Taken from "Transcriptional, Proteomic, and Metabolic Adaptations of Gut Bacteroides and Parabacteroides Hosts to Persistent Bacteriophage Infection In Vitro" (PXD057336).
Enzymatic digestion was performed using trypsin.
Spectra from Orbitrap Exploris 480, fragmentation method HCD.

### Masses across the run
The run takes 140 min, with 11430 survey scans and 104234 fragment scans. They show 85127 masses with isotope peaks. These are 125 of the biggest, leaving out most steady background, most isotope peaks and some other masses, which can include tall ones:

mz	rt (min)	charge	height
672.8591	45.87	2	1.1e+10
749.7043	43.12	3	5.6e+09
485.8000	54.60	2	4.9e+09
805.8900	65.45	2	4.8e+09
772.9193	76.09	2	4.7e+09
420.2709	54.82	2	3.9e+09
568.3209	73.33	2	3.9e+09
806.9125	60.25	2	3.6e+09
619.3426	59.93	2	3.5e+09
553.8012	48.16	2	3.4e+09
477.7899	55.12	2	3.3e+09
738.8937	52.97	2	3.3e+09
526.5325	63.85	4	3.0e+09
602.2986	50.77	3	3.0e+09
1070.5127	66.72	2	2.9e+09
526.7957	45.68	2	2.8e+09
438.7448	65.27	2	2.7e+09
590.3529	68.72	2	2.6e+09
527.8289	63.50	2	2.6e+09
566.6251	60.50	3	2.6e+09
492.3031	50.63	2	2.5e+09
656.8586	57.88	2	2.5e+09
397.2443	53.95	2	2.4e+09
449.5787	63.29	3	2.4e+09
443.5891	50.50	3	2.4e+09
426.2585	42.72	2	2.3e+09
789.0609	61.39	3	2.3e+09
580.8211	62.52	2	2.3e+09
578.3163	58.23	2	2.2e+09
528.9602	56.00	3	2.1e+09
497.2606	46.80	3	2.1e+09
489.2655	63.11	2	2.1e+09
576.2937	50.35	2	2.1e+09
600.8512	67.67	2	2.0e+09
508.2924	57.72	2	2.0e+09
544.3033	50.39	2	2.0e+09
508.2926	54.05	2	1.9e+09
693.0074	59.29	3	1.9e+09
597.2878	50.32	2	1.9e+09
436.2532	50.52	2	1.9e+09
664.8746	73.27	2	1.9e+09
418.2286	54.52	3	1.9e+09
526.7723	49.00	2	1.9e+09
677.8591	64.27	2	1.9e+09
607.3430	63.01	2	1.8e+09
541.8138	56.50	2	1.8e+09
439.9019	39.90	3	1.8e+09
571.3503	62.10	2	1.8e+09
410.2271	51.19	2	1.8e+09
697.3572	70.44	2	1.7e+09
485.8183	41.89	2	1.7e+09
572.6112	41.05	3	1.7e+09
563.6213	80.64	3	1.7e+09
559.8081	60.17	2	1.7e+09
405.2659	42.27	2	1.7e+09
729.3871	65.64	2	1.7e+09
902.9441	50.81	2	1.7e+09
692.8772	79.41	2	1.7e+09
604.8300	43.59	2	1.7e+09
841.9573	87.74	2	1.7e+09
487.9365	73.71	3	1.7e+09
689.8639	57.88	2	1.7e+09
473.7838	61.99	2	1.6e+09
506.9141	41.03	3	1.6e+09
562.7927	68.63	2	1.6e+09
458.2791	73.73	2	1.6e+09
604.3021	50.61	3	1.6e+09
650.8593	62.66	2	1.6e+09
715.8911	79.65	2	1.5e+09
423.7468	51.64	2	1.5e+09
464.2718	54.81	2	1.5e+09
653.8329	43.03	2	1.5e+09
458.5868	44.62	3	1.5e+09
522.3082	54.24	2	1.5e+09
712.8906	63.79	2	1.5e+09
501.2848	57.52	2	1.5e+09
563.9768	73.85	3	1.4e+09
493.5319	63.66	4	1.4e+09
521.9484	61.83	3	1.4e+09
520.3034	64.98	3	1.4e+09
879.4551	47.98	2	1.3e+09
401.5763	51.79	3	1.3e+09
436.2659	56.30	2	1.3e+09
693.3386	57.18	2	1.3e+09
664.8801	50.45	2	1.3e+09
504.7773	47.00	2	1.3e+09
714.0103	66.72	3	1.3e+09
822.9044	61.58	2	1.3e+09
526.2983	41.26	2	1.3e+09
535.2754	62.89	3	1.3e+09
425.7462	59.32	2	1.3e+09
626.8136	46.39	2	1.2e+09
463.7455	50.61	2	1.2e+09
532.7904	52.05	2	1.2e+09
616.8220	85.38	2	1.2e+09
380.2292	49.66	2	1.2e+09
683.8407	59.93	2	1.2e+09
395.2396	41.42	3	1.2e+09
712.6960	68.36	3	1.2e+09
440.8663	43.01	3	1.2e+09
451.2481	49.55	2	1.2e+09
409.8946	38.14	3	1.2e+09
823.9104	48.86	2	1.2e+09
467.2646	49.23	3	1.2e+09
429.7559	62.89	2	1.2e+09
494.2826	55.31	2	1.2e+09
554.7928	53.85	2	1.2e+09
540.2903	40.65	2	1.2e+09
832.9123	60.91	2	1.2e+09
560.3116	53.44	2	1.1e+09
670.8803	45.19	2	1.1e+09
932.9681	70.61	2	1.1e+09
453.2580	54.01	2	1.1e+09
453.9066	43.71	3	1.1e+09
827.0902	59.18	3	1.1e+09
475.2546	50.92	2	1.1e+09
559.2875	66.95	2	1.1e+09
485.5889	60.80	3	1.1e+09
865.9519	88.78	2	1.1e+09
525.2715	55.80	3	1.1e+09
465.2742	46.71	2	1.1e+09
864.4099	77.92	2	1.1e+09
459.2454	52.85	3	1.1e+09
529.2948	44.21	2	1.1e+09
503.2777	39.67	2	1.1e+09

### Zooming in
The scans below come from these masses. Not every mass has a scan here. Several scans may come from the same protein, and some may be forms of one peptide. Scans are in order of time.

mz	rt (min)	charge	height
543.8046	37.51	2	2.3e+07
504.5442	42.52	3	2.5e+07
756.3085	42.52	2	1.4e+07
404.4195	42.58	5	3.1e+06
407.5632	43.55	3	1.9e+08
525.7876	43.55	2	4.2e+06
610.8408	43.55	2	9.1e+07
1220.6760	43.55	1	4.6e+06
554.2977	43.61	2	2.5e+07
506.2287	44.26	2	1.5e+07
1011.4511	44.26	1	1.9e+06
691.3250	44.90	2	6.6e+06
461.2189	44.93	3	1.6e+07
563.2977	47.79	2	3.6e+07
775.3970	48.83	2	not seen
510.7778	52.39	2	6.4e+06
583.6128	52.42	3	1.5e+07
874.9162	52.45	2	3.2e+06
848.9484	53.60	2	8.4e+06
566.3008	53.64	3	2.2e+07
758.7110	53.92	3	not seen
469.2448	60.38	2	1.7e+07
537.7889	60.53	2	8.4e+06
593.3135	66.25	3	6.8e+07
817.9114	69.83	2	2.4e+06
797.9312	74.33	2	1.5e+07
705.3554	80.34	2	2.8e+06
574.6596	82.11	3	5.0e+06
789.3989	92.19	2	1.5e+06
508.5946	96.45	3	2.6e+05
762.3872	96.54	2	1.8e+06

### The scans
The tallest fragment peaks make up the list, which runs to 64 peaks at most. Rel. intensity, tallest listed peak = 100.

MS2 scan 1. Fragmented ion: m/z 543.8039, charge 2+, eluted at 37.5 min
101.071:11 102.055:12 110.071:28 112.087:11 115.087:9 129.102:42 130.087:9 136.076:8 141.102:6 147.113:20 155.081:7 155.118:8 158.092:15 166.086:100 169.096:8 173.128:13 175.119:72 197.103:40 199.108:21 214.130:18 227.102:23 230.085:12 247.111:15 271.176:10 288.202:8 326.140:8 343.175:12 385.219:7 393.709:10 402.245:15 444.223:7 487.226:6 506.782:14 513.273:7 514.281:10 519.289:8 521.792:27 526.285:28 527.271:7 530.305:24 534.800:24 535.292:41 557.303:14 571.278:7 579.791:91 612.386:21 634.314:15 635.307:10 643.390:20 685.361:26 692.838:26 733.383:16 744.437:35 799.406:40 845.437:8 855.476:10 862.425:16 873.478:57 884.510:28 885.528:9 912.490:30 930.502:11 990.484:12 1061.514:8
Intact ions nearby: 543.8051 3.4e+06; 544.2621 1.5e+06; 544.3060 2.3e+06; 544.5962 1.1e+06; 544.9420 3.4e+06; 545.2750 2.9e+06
Best candidate: GRETLQNLR [confident]
What each peak is:
101.07 → immonium Q
102.06 → immonium E
112.09 → immonium R-NH3
158.09 → y1-NH3
175.12 → y1
197.10 → b2-NH3
214.13 → b2
271.18 → y2-NH3
288.20 → y2
343.18 → b3
385.22 → y3-NH3
402.25 → y3
444.22 → b4
506.78 → y8-NH3++
513.27 → y4-NH3
530.31 → y4
534.80 → precursor-H2O++
535.29 → precursor-NH3++
557.30 → b5
643.39 → y5
685.36 → b6
744.44 → y6
799.41 → b7
855.48 → y7-H2O
873.48 → y7
912.49 → b8
Looks chimeric with: VM[+15.9949]PEPAQEVDEKSR (3+, m/z 544.26): b2 247.11, y4 519.29, y5 634.31, y6 733.38, y7 862.43, y8 990.48

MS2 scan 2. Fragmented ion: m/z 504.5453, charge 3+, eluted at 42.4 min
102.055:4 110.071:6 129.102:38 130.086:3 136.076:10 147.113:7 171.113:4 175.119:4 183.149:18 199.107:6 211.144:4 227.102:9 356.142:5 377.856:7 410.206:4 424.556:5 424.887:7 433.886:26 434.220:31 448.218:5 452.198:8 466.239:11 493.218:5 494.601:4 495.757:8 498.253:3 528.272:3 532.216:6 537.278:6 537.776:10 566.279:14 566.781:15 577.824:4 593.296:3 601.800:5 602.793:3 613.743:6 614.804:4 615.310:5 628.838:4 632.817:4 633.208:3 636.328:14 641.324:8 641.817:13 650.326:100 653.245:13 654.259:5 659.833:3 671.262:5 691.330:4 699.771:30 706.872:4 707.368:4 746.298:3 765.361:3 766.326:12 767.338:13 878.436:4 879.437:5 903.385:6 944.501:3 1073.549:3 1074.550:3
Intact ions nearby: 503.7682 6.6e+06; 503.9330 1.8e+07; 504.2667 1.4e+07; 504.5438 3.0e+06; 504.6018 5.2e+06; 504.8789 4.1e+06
Best candidate: IGDYC[+57.0215]HIC[+57.0215]GTC[+57.0215]R [confident]
What each peak is:
110.07 → immonium H
136.08 → immonium Y
171.11 → b2
175.12 → y1
452.20 → y7++
493.22 → y4
532.22 → y8++
613.74 → y9++
653.25 → y5
671.26 → y10++
699.77 → y11++
746.30 → b6
766.33 → y6
903.39 → y7

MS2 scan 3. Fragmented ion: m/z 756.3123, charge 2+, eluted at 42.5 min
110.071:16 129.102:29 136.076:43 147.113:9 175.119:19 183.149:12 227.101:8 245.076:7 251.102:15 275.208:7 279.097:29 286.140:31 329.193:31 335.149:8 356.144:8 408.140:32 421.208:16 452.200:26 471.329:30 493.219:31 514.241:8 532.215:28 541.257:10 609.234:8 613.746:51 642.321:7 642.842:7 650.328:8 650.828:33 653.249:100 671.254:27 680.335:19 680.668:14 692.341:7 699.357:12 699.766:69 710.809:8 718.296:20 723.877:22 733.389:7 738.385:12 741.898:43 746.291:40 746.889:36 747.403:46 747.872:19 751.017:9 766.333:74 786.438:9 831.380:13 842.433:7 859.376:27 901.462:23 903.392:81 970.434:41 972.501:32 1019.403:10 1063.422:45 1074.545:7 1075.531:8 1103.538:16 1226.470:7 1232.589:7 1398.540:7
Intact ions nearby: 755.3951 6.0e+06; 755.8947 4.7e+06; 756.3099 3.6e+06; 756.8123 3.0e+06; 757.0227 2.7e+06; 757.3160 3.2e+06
The same neutral mass as scan 2, in a different charge state and at about the same time. The peaks in common include that scan's y5, y6, y7, y7++, y8++, y9++, y10++ and y11++.
Best candidate: IGDYC[+57.0215]HIC[+57.0215]GTC[+57.0215]R [confident]
What each peak is:
110.07 → immonium H
136.08 → immonium Y
175.12 → y1
286.14 → b3
335.15 → y2
452.20 → y7++
493.22 → y4
532.22 → y8++
609.23 → b5
613.75 → y9++
653.25 → y5
671.25 → y10++
699.77 → y11++
718.30 → a6
746.29 → b6
766.33 → y6
831.38 → a7
859.38 → b7
903.39 → y7
1019.40 → b8
1063.42 → y8
1398.54 → y11
Looks chimeric with: YDEMADEADPVKK (2+, m/z 755.84): y1 147.11, y2 275.21, b2 279.10, b3 408.14, y4 471.33, y7 786.44, y8 901.46, y9 972.50, y10 1103.54, y11 1232.59

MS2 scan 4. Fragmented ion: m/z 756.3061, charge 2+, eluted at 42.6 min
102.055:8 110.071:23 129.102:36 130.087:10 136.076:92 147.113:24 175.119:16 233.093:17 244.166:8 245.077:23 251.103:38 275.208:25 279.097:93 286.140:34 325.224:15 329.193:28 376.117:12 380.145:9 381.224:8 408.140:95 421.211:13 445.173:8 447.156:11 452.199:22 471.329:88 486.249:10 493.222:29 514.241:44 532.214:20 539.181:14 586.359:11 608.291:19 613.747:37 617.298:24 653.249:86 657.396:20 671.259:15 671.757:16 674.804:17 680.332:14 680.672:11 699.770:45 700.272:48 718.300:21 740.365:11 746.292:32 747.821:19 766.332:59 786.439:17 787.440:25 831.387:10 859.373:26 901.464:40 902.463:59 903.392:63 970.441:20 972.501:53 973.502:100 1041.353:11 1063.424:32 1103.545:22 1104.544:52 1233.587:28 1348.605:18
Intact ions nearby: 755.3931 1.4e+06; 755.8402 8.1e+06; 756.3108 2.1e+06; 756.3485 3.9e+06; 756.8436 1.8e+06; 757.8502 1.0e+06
Same precursor as scan 3 and at about the same time. Recurring here: scan 3's y6, y7, y7++, y8, y8++, y9++, y10++ and y11++.
Best candidate: IGDYC[+57.0215]HIC[+57.0215]GTC[+57.0215]R [fairly confident]
What each peak is:
110.07 → immonium H
136.08 → immonium Y
175.12 → y1
286.14 → b3
452.20 → y7++
493.22 → y4
532.21 → y8++
613.75 → y9++
653.25 → y5
671.26 → y10++
671.76 → y10++ isotope
699.77 → y11++
700.27 → y11++ isotope
718.30 → a6
746.29 → b6
766.33 → y6
831.39 → a7
859.37 → b7
903.39 → y7
1063.42 → y8
Looks chimeric with: YDEMADEADPVKK (2+, m/z 755.84): y1 147.11, y2 275.21, b2 279.10, b3 408.14, y4 471.33, b4 539.18, y5 586.36, y6 657.40, y7 786.44, y8 901.46, y9 972.50, y10 1103.55

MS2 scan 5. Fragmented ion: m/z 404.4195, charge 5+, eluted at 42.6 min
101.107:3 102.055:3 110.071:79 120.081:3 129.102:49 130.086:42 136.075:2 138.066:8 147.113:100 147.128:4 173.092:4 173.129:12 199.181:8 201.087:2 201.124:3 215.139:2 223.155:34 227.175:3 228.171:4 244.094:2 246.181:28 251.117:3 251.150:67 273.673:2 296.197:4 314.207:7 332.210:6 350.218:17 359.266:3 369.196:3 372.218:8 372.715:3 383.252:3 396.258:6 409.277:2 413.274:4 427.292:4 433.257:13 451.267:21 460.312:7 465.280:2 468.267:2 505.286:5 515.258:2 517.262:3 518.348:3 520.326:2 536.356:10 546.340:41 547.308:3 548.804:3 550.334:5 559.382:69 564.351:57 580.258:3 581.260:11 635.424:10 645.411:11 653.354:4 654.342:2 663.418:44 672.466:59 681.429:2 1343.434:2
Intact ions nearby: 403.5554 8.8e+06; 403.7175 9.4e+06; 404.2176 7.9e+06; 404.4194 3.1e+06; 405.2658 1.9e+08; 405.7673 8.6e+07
Best candidate: unknown

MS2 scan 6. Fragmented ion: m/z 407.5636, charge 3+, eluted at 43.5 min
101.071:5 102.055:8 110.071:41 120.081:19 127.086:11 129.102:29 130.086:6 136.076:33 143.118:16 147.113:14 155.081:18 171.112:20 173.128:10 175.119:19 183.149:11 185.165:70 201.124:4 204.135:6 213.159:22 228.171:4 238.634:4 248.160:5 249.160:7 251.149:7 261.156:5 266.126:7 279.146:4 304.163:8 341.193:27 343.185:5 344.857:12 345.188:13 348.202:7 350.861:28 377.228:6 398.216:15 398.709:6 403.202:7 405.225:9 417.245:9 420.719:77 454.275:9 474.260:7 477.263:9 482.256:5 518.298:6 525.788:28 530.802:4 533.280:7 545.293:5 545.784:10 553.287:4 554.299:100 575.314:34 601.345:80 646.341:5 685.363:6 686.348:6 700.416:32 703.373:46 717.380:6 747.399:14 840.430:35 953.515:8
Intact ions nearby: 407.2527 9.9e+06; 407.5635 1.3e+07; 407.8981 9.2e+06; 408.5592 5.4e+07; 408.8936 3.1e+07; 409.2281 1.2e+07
Best candidate: LGPIHQGTLER [confident]
What each peak is:
101.07 → immonium Q
102.06 → immonium E
110.07 → immonium H
127.09 → internal GP-CO
143.12 → a2
155.08 → internal GP
171.11 → b2
175.12 → y1
251.15 → internal IH
266.13 → internal HQ
304.16 → y2
343.19 → y6-H2O++
348.20 → internal PIH
350.86 → y9+++
405.23 → internal GPIH
417.25 → y3
420.72 → y7++
477.26 → y8++
518.30 → y4
525.79 → y9++
533.28 → internal PIHQG
545.29 → y10-H2O++
545.78 → y10-NH3++
554.30 → y10++
575.31 → y5
685.36 → y6-H2O
686.35 → y6-NH3
703.37 → y6
840.43 → y7
953.52 → y8
Looks chimeric with: IVFIHGK (2+, m/z 407.25): y1 147.11, y2 204.14, b2 213.16, y3 341.19, y4 454.28, y5 601.35, y6 700.42

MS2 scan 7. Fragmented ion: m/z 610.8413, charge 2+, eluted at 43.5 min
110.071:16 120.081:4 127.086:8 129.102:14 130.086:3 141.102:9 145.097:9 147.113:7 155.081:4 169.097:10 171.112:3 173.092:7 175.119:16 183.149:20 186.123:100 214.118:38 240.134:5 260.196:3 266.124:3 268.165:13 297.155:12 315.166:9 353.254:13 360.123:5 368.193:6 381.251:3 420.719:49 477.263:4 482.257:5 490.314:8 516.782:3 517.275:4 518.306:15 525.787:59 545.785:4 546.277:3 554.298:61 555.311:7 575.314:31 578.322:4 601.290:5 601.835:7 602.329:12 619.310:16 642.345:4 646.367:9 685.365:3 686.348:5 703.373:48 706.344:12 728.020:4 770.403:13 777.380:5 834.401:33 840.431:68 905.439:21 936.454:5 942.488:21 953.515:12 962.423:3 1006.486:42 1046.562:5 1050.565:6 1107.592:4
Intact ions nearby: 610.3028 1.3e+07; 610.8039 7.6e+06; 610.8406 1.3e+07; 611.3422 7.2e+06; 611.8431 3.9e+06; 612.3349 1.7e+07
The same neutral mass as scan 6, at another charge and at about the same time. Recurring here: scan 6's y5, y6, y7, y7++, y8, y8++, y9++ and y10++.
Best candidate: LGPIHQGTLER [confident]
What each peak is:
110.07 → immonium H
127.09 → internal GP-CO
155.08 → internal GP
171.11 → b2
175.12 → y1
266.12 → internal HQ
268.17 → b3
353.25 → a4
381.25 → b4
420.72 → y7++
477.26 → y8++
490.31 → a5
516.78 → y9-H2O++
517.28 → y9-NH3++
518.31 → b5
525.79 → y9++
545.79 → y10-NH3++
554.30 → y10++
575.31 → y5
601.84 → precursor-H2O++
602.33 → precursor-NH3++
646.37 → b6
686.35 → y6-NH3
703.37 → y6
840.43 → y7
953.52 → y8
1046.56 → b10
1050.57 → y9
1107.59 → y10
Looks chimeric with: NVTAGASPM[+15.9949]DIK (2+, m/z 610.30): y1 147.11, b2 214.12, y2 260.20, b3 315.17, b7 601.29, y5 619.31, y6 706.34, y7 777.38, y8 834.40, y9 905.44, y10 1006.49

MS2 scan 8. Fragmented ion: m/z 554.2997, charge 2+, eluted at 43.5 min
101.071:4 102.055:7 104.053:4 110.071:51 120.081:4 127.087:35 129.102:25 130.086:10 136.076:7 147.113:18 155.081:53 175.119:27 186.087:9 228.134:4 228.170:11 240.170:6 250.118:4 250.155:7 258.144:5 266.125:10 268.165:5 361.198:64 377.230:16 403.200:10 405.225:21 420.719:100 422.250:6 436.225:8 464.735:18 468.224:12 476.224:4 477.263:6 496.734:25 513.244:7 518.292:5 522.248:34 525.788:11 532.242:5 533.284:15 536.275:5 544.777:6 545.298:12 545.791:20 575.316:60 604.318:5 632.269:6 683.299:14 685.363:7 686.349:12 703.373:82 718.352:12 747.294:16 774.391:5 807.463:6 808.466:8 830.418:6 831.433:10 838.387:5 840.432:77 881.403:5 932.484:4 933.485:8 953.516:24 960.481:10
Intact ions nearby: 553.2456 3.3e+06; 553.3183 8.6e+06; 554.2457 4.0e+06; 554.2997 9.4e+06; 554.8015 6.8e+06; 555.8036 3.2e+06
Relative to scan 7, the neutral mass is about 113.08 Da lighter. Shared peaks include scan 7's y1, y5, y6, y7, y7++, y8, y8++ and y9++. Moved by the same mass: that scan's b3 to 155.08 (b2 here), b4 to 268.17 (b3 here), b5 to 405.23 (b4 here), b6 to 533.28 (b5 here), b10 to 933.49 (b9 here).
Best candidate: GPIHQGTLER [confident]
What each peak is:
101.07 → immonium Q
102.06 → immonium E
110.07 → immonium H
127.09 → a2
155.08 → b2
175.12 → y1
186.09 → internal QG
240.17 → a3
250.16 → b3-H2O
266.13 → internal HQ
268.17 → b3
377.23 → a4
405.23 → b4
420.72 → y7++
477.26 → y8++
518.29 → y4
525.79 → y9++
533.28 → b5
545.30 → precursor-H2O++
545.79 → precursor-NH3++
575.32 → y5
685.36 → y6-H2O
686.35 → y6-NH3
703.37 → y6
840.43 → y7
933.49 → b9
953.52 → y8

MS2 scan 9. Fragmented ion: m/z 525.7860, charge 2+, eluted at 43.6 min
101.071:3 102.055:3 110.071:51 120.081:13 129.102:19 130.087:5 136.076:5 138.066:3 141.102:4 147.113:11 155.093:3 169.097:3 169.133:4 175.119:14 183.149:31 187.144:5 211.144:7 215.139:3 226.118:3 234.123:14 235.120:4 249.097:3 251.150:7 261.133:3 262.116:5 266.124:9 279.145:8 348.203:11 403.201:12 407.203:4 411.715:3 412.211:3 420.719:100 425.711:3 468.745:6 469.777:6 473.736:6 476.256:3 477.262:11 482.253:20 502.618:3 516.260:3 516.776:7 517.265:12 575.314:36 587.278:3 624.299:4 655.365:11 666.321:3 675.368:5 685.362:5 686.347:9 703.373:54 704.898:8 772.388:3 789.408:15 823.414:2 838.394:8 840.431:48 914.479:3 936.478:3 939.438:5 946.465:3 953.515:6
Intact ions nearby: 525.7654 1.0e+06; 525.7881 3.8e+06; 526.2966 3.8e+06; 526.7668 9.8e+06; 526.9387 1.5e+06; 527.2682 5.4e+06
Relative to scan 8, this peptide measures about 57.03 Da lighter. Recurring here: scan 8's y1, y5, y6, y7, y7++, y8 and y8++. Shifted by that mass: that scan's b3 to 211.14 (b2 here), b4 to 348.20 (b3 here), b5 to 476.26 (b4 here).
Best candidate: PIHQGTLER [confident]
What each peak is:
101.07 → immonium Q
102.06 → immonium E
110.07 → immonium H
175.12 → y1
183.15 → a2
187.14 → internal TL-CO
211.14 → b2
215.14 → internal TL
251.15 → internal IH
266.12 → internal HQ
348.20 → b3
411.72 → y7-H2O++
420.72 → y7++
468.75 → y8-NH3++
476.26 → b4
477.26 → y8++
516.26 → b5-NH3
575.31 → y5
685.36 → y6-H2O
686.35 → y6-NH3
703.37 → y6
840.43 → y7
953.52 → y8

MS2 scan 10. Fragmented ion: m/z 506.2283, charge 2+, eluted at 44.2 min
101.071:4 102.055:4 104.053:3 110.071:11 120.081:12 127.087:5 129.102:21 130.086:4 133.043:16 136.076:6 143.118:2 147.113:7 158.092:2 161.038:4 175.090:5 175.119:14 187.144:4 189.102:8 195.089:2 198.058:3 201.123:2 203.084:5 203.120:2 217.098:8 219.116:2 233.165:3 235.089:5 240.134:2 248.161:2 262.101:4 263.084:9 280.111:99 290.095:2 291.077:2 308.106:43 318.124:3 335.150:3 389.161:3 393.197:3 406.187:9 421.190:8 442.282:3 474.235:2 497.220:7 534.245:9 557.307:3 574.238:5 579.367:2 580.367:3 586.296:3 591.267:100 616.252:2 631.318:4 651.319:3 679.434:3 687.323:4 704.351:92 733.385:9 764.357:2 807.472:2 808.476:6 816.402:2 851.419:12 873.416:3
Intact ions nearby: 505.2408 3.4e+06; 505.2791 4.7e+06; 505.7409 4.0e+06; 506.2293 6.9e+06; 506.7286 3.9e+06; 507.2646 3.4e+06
Best candidate: C[+57.0215]FIGQAC[+57.0215]R [confident]
What each peak is:
101.07 → immonium Q
120.08 → immonium F
133.04 → a1
158.09 → y1-NH3
175.12 → y1
280.11 → a2
290.10 → b2-H2O
308.11 → b2
318.12 → y2-NH3
335.15 → y2
389.16 → y3-NH3
393.20 → a3
406.19 → y3
421.19 → b3
497.22 → precursor-H2O++
534.25 → y4
574.24 → y5-NH3
591.27 → y5
687.32 → y6-NH3
704.35 → y6
851.42 → y7

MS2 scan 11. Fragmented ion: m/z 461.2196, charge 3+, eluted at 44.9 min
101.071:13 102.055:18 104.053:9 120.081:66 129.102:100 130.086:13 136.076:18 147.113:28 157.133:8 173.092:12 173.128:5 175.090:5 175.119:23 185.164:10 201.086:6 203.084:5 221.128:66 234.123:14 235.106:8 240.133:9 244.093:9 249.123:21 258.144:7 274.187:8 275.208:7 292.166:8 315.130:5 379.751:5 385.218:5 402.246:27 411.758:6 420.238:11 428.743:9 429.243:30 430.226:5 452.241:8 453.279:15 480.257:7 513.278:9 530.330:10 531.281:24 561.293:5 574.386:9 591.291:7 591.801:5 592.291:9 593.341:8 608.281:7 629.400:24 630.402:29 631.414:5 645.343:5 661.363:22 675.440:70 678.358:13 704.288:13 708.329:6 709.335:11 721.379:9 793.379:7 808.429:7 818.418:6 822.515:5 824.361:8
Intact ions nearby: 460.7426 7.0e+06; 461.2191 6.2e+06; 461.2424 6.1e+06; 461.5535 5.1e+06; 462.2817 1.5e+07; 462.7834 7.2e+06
Best candidate: AEKEMDFEQVR [confident]
What each peak is:
101.07 → immonium Q
102.06 → immonium E
104.05 → immonium M
120.08 → immonium F
173.09 → a2
175.12 → y1
201.09 → b2
274.19 → y2
385.22 → y3-NH3
402.25 → y3
513.28 → y4-H2O
531.28 → y4
591.29 → y9++
678.36 → y5
704.29 → b6
793.38 → y6

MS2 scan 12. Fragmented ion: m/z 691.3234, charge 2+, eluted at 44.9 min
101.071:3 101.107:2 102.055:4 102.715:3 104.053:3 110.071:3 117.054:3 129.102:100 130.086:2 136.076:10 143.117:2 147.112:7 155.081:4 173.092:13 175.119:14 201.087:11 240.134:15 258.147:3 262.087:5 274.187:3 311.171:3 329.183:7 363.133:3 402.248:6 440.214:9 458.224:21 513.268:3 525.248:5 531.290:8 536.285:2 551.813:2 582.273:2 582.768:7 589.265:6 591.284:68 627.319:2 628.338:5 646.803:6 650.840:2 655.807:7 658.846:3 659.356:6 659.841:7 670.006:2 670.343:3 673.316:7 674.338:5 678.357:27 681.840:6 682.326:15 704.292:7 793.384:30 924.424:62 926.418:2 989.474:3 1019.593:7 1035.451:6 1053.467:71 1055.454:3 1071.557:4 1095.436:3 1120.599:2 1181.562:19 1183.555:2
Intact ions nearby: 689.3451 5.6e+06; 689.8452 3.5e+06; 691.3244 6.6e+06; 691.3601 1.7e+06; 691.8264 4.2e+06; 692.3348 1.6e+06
Same neutral mass as scan 11, in a different charge state and at about the same time. Shared peaks include that scan's b6, y1, y2, y3, y4, y5, y6 and y9++.
Best candidate: AEKEMDFEQVR [confident]
What each peak is:
101.07 → immonium Q
101.11 → immonium K
102.06 → immonium E
104.05 → immonium M
173.09 → a2
175.12 → y1
201.09 → b2
240.13 → internal EK-H2O
258.15 → internal EK
274.19 → y2
311.17 → b3-H2O
329.18 → b3
402.25 → y3
440.21 → b4-H2O
458.22 → b4
531.29 → y4
582.27 → y9-H2O++
582.77 → y9-NH3++
589.27 → b5
591.28 → y9++
646.80 → y10-H2O++
655.81 → y10++
678.36 → y5
682.33 → precursor-H2O++
704.29 → b6
793.38 → y6
924.42 → y7
1035.45 → y8-H2O
1053.47 → y8
1181.56 → y9

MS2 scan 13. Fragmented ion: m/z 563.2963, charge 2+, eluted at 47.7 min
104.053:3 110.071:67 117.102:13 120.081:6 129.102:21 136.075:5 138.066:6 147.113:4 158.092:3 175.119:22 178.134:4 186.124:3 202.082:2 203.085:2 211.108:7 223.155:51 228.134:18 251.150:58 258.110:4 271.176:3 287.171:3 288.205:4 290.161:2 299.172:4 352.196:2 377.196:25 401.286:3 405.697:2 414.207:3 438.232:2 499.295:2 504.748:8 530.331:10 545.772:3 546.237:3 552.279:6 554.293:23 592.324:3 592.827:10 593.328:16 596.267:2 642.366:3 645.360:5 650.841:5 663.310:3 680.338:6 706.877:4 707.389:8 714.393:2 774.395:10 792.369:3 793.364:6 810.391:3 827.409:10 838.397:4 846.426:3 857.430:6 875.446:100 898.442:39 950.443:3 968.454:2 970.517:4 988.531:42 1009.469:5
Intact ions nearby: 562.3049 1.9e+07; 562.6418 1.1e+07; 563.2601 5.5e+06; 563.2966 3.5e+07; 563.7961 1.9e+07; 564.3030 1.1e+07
Best candidate: HLTEDEILR [confident]
What each peak is:
110.07 → immonium H
158.09 → y1-NH3
175.12 → y1
223.16 → a2
251.15 → b2
271.18 → y2-NH3
288.21 → y2
352.20 → b3
401.29 → y3
438.23 → y7++
530.33 → y4
554.29 → precursor-H2O++
596.27 → b5
645.36 → y5
774.40 → y6
838.40 → b7
857.43 → y7-H2O
875.45 → y7
970.52 → y8-H2O
988.53 → y8
Looks chimeric with: VQAFQNGSFK (2+, m/z 563.29): y1 147.11, b2 228.13, b3 299.17, y5 552.28, y6 680.34, y7 827.41, y8 898.44

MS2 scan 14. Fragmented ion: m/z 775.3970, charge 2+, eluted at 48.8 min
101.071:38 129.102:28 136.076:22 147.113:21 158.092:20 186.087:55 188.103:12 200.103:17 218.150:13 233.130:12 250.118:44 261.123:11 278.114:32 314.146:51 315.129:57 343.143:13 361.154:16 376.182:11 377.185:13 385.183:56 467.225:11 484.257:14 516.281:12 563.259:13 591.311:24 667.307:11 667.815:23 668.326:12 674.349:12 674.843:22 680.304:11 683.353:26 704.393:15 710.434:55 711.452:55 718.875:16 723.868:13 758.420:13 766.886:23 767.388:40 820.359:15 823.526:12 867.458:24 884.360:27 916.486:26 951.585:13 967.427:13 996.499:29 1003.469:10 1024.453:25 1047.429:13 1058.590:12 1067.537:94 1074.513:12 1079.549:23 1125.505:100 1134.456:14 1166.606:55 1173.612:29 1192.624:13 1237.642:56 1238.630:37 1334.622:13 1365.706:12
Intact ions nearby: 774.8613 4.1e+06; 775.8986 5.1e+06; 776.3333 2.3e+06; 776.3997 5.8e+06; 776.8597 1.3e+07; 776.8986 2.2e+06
Best candidate: YNVVGVTNGEDALAK [doubtful]
What each peak is:
129.10 → y1-H2O
136.08 → immonium Y
147.11 → y1
218.15 → y2
250.12 → a2
278.11 → b2
377.19 → b3
766.89 → precursor-NH3++
767.39 → precursor-NH3++ isotope
1173.61 → y12
Looks chimeric with: TLHPDNM[+15.9949]AAGPASYGM[+15.9949]TDTMGR (3+, m/z 776.00): y6 680.30, y8 884.36, b9 967.43, b10 1024.45, y9 1047.43, y10 1134.46

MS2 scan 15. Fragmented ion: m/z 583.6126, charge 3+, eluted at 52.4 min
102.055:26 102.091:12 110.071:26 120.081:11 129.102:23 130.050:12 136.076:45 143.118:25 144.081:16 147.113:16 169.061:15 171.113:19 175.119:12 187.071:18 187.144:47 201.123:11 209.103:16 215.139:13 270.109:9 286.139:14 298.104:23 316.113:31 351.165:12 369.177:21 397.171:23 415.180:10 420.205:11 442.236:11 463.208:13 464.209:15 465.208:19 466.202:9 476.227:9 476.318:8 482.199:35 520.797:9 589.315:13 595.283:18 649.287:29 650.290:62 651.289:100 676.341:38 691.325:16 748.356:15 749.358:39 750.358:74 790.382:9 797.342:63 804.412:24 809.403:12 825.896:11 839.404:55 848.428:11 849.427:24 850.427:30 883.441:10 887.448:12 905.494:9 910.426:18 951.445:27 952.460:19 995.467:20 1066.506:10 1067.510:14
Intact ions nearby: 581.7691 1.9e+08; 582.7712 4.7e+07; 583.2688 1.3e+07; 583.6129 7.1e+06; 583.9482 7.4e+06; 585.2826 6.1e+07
Best candidate: HASGELSDIYSFHSAK [confident]
What each peak is:
102.06 → immonium E
110.07 → immonium H
120.08 → immonium F
129.10 → y1-H2O
136.08 → immonium Y
147.11 → y1
201.12 → y2-NH3
209.10 → b2
420.21 → y7++
442.24 → y4
482.20 → b5
589.32 → y5
595.28 → b6
676.34 → y6
797.34 → b8
839.40 → y7
910.43 → b9
1067.51 → y9

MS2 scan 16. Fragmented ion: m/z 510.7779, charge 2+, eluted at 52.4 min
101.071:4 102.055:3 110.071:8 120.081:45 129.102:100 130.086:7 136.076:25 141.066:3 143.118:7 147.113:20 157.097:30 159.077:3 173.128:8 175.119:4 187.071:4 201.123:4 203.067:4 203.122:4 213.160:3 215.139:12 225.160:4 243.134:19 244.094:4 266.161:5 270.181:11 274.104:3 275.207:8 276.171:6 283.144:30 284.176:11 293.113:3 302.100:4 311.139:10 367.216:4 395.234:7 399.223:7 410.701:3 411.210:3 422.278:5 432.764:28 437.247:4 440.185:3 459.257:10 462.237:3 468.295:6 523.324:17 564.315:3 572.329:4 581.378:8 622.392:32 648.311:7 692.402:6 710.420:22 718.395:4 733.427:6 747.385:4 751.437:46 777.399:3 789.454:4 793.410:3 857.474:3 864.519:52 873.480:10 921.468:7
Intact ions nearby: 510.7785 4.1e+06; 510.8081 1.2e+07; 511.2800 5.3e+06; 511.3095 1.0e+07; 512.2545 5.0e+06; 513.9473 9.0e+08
Best candidate: FYEIAIHK [confident]
What each peak is:
102.06 → immonium E
110.07 → immonium H
120.08 → immonium F
129.10 → y1-H2O
130.09 → y1-NH3
136.08 → immonium Y
147.11 → y1
266.16 → y2-H2O
283.14 → a2
284.18 → y2
311.14 → b2
437.25 → y7++
440.19 → b3
468.30 → y4
581.38 → y5
692.40 → y6-H2O
710.42 → y6
873.48 → y7
Looks chimeric with: GVLEVTFKK (2+, m/z 510.81): b2 157.10, b3 270.18, y2 275.21, b4 399.22, y3 422.28, y4 523.32, y5 622.39, y6 751.44, y7 864.52

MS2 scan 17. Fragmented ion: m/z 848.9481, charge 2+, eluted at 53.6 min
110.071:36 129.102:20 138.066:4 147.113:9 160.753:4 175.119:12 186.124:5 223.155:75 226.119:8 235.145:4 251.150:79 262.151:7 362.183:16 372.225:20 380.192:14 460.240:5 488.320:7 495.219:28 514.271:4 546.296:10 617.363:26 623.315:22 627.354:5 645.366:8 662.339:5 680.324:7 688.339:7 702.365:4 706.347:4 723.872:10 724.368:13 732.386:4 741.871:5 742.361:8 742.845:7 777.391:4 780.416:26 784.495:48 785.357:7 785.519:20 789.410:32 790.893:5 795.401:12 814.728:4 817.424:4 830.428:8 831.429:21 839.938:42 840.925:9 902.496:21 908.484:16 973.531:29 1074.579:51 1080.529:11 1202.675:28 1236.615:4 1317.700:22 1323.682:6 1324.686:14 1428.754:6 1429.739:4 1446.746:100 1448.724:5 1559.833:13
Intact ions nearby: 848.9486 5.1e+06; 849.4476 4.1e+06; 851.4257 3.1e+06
Best candidate: HIEDKTALGDELISR [confident]
What each peak is:
110.07 → immonium H
175.12 → y1
223.16 → a2
251.15 → b2
262.15 → y2
362.18 → b3-H2O
380.19 → b3
488.32 → y4
495.22 → b4
617.36 → y5
623.32 → b5
706.35 → b6-H2O
723.87 → y13++
724.37 → b6
732.39 → y6
777.39 → b7-H2O
780.42 → y14++
789.41 → y7
795.40 → b7
839.94 → precursor-H2O++
902.50 → y8
908.48 → b8
973.53 → y9
1074.58 → y10
1080.53 → b10
1202.68 → y11
1317.70 → y12
1446.75 → y13
1559.83 → y14

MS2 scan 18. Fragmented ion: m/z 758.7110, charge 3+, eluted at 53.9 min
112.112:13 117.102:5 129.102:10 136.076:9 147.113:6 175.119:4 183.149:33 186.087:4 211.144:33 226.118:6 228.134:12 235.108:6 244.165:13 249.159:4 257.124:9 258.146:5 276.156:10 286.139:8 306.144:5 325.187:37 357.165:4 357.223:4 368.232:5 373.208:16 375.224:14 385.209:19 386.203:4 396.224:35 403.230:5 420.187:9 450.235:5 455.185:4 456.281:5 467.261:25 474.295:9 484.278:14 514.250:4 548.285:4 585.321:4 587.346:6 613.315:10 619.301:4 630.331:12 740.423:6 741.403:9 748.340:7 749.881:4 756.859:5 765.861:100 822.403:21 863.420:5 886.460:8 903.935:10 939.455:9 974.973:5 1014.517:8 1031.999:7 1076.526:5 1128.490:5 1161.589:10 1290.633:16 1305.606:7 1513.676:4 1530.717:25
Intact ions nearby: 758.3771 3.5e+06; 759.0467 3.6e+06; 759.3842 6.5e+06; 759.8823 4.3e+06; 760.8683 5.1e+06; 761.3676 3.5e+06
Best candidate: not identified

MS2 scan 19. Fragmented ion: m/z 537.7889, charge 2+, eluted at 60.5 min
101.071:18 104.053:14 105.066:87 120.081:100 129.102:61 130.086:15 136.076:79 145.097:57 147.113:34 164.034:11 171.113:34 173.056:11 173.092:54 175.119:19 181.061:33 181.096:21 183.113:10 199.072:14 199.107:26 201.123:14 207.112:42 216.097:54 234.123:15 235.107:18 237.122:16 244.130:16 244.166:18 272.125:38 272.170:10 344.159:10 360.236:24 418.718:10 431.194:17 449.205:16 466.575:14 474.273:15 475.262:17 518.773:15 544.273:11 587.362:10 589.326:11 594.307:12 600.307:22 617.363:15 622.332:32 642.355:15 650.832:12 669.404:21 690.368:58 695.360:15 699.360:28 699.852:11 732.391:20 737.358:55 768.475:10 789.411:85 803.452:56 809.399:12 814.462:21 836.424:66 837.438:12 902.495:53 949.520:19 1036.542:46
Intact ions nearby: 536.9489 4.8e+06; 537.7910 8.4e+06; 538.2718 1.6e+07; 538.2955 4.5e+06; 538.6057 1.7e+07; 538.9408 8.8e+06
Relative to scan 17, the neutral mass is about 622.32 Da lighter. The peaks in common include scan 17's y1, y5, y6, y7 and y8.
Best candidate: TALGDELISR [fairly confident]
What each peak is:
145.10 → a2
173.09 → b2
175.12 → y1
617.36 → y5
732.39 → y6
789.41 → y7
902.50 → y8
Looks chimeric with: SQPTYSIVDFDKGR (3+, m/z 538.27): b2 216.10, y3 360.24, y4 475.26, y5 622.33, y6 737.36, y7 836.42, y9 1036.54

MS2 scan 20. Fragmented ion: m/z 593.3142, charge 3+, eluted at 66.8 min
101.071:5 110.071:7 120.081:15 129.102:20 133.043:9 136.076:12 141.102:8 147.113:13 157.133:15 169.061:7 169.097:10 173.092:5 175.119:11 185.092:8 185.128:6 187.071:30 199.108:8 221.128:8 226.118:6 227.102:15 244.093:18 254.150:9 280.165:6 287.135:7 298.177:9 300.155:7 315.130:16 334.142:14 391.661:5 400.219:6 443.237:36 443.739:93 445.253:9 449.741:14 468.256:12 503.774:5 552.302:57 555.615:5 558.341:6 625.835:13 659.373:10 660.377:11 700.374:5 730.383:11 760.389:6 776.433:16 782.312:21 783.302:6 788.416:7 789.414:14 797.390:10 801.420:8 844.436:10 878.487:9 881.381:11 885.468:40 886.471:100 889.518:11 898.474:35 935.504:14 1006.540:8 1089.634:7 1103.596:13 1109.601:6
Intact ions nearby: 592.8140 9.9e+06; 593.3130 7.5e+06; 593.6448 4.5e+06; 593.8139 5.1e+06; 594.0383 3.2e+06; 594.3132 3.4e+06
Best candidate: unidentified
Some peaks fit a peptide that may have been co-isolated: HLGPDM[+15.9949]DVPAGDIGVGGR (3+, m/z 593.62): y1 175.12, y5 445.25, y8 730.38, b7 782.31, y9 801.42, b8 881.38, y10 898.47

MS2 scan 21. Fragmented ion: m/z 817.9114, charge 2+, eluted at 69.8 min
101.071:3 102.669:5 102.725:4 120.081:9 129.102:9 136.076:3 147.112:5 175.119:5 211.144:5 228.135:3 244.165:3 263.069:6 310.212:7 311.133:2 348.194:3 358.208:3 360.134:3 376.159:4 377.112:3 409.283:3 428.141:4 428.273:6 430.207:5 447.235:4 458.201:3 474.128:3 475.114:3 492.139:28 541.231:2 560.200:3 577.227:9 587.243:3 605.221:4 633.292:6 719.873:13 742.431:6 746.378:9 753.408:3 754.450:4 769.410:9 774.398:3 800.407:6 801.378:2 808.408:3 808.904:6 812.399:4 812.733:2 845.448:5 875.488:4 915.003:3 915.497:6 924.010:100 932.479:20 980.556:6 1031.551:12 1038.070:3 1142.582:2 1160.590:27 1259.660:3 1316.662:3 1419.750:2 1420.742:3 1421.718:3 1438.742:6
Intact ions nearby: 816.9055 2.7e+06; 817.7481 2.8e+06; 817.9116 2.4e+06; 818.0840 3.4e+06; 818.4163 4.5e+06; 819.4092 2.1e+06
Best candidate: FGNGVEVSVLNETGGR [confident]
What each peak is:
120.08 → immonium F
175.12 → y1
376.16 → b4
458.20 → b5-NH3
587.24 → b6-NH3
633.29 → y6
746.38 → y7
808.90 → precursor-H2O++
845.45 → y8
932.48 → y9
1031.55 → y10
1142.58 → y11-H2O
1160.59 → y11
1259.66 → y12
1316.66 → y13
Looks chimeric with: M[+15.9949]DNDIPLVVPEVNAADAKDRPR (3+, m/z 817.75): b2 263.07, b3 377.11, y3 428.27, b4 492.14, b5 605.22, y6 742.43, y13 1438.74

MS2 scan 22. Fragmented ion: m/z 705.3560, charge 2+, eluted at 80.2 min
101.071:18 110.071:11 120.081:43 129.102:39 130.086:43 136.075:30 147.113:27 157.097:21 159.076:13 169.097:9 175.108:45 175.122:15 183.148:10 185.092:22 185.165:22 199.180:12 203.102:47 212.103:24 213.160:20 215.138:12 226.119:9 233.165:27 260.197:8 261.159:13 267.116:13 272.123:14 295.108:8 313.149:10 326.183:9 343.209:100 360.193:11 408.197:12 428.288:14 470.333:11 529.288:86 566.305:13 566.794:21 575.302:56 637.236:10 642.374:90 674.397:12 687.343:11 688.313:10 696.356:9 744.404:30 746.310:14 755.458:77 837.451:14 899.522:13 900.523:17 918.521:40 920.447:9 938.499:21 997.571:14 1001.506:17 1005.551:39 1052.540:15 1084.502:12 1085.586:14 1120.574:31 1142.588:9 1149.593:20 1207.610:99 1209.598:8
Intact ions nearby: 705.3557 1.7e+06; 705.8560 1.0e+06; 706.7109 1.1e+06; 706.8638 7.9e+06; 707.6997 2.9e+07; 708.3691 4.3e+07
Best candidate: TTSDSYILWPAR [confident]
What each peak is:
136.08 → immonium Y
169.10 → internal PA
175.11 → a2
175.12 → y1
185.09 → b2-H2O
203.10 → b2
272.12 → b3-H2O
326.18 → y3-NH3
343.21 → y3
529.29 → y4
642.37 → y5
696.36 → precursor-H2O++
755.46 → y6
918.52 → y7
1005.55 → y8
1120.57 → y9
1207.61 → y10

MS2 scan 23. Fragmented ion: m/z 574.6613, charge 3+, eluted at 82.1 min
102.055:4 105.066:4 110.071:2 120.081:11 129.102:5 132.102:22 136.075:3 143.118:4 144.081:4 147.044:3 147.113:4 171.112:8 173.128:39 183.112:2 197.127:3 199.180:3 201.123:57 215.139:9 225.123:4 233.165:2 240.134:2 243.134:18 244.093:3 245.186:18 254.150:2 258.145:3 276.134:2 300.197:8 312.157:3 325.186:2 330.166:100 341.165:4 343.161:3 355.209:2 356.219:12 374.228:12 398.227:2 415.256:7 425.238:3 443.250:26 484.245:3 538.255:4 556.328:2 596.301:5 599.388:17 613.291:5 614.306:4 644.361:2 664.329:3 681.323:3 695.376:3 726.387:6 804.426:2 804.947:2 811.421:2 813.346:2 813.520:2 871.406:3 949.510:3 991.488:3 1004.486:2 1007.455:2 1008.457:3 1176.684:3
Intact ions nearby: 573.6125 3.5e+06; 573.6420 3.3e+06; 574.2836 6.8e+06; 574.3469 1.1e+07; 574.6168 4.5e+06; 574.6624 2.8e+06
Best candidate: LGVFQSEFTLPGGIKK as its M+1 isotope [fairly confident]
What each peak is:
102.06 → immonium E
120.08 → immonium F
129.10 → y1-H2O
143.12 → a2
147.11 → y1
171.11 → b2
300.20 → y6++
599.39 → y6
813.52 → y8
991.49 → b9-H2O

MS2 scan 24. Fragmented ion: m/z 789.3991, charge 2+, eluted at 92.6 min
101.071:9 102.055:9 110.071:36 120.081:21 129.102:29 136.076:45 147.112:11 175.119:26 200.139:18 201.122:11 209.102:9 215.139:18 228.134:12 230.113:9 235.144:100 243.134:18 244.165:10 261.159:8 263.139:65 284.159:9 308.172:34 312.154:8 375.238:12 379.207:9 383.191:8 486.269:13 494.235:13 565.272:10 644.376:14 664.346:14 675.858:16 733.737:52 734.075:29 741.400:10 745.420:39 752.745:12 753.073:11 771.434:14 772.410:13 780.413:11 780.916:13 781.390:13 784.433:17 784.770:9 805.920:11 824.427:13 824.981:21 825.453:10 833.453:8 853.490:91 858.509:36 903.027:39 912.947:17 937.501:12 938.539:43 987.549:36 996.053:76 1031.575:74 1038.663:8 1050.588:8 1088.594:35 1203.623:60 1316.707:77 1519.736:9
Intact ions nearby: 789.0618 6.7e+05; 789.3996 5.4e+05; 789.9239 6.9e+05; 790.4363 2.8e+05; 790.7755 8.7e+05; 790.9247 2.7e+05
Best candidate: TLDGC[+57.0215]STVQIKNNK [tentative]
What each peak is:
101.07 → immonium Q
129.10 → y1-H2O
147.11 → y1
215.14 → b2
261.16 → y2
312.15 → b3-H2O
486.27 → y4-NH3
1031.58 → y9
1203.62 → b11

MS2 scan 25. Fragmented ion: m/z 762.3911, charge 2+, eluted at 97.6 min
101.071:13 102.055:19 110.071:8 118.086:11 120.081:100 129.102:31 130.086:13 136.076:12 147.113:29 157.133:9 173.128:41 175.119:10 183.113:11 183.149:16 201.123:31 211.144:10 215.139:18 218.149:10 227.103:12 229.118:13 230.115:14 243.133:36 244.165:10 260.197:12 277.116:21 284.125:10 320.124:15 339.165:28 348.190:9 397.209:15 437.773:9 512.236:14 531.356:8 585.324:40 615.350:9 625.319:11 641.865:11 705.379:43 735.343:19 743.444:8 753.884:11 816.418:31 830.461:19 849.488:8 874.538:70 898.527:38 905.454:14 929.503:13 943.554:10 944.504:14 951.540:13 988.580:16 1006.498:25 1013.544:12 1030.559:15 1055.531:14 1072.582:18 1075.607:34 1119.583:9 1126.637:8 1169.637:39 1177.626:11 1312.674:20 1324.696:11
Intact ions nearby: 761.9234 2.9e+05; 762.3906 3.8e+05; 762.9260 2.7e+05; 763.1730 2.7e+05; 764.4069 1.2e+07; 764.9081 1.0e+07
Best candidate: GDFESNPFVTAVLK [confident]
What each peak is:
102.06 → immonium E
120.08 → immonium F
129.10 → y1-H2O
130.09 → y1-NH3
147.11 → y1
260.20 → y2
320.12 → b3
348.19 → internal FVT
437.77 → y8++
615.35 → internal PFVTAV
753.88 → precursor-NH3++
874.54 → y8
988.58 → y9
1075.61 → y10
Looks chimeric with: LPGELDPEIVELAK (2+, m/z 761.92): b2 211.14, y2 218.15, b4 397.21, b6 625.32, y8 898.53, y9 1013.54, y10 1126.64

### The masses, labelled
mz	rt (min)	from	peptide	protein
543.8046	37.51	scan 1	GRETLQNLR	DUF4954 family protein (A0AB37MAG6)
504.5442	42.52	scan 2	IGDYC[+57.0215]HIC[+57.0215]GTC[+57.0215]R	DUF4954 family protein (A0AB37MAG6)
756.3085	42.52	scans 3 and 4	IGDYC[+57.0215]HIC[+57.0215]GTC[+57.0215]R	DUF4954 family protein (A0AB37MAG6)
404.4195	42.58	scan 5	unknown	-
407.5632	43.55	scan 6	LGPIHQGTLER	DUF4954 family protein (A0AB37MAG6)
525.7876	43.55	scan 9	PIHQGTLER	DUF4954 family protein (A0AB37MAG6)
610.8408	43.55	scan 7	LGPIHQGTLER	DUF4954 family protein (A0AB37MAG6)
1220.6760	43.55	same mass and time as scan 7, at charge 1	LGPIHQGTLER	DUF4954 family protein (A0AB37MAG6)
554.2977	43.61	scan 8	GPIHQGTLER	DUF4954 family protein (A0AB37MAG6)
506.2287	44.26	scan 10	C[+57.0215]FIGQAC[+57.0215]R	DUF4954 family protein (A0AB37MAG6)
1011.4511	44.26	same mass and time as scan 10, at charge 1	C[+57.0215]FIGQAC[+57.0215]R	DUF4954 family protein (A0AB37MAG6)
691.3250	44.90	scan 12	AEKEMDFEQVR	DUF4954 family protein (A0AB37MAG6)
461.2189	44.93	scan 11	AEKEMDFEQVR	DUF4954 family protein (A0AB37MAG6)
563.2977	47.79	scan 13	HLTEDEILR	DUF4954 family protein (A0AB37MAG6)
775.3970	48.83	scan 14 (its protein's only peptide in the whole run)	YNVVGVTNGEDALAK (only a guess)	histidine kinase (A0A1Y4VH19), if the peptide is right (rests on one peptide)
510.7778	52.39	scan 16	FYEIAIHK	DUF4954 family protein (A0AB37MAG6)
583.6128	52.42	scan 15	HASGELSDIYSFHSAK	DUF4954 family protein (A0AB37MAG6)
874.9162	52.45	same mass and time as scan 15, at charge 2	HASGELSDIYSFHSAK	DUF4954 family protein (A0AB37MAG6)
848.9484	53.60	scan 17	HIEDKTALGDELISR	DUF4954 family protein (A0AB37MAG6)
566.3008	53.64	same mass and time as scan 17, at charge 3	HIEDKTALGDELISR	DUF4954 family protein (A0AB37MAG6)
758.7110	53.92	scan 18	unknown	-
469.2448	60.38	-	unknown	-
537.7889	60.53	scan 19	TALGDELISR	DUF4954 family protein (A0AB37MAG6)
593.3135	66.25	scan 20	unknown	-
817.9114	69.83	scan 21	FGNGVEVSVLNETGGR	DUF4954 family protein (A0AB37MAG6)
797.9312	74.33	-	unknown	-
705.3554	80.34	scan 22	TTSDSYILWPAR	DUF4954 family protein (A0AB37MAG6)
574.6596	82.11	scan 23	LGVFQSEFTLPGGIKK as its M+1 isotope	DUF4954 family protein (A0AB37MAG6)
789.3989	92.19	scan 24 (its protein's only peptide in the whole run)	TLDGC[+57.0215]STVQIKNNK (only a guess)	Heparinase II/III-like protein (A0A6N2VPS7), if the peptide is right (rests on one peptide)
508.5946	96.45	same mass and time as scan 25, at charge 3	GDFESNPFVTAVLK	DUF4954 family protein (A0AB37MAG6)
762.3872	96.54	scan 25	GDFESNPFVTAVLK	DUF4954 family protein (A0AB37MAG6)

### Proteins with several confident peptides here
- Scans 1, 2, 3, 4, 6, 7, 8, 9, 10, 11, 12, 13, 15, 16, 17, 19, 21, 22, 23 and 25: 16 peptides of DUF4954 family protein (DWZ32_08880, A0AB37MAG6, Bacteroides intestinalis). These scans cover residues 5-13, 49-64, 116-131, 195-206, 248-255, 319-329, 333-344, 427-451, 463-470 and 617-656 of its 666 residues.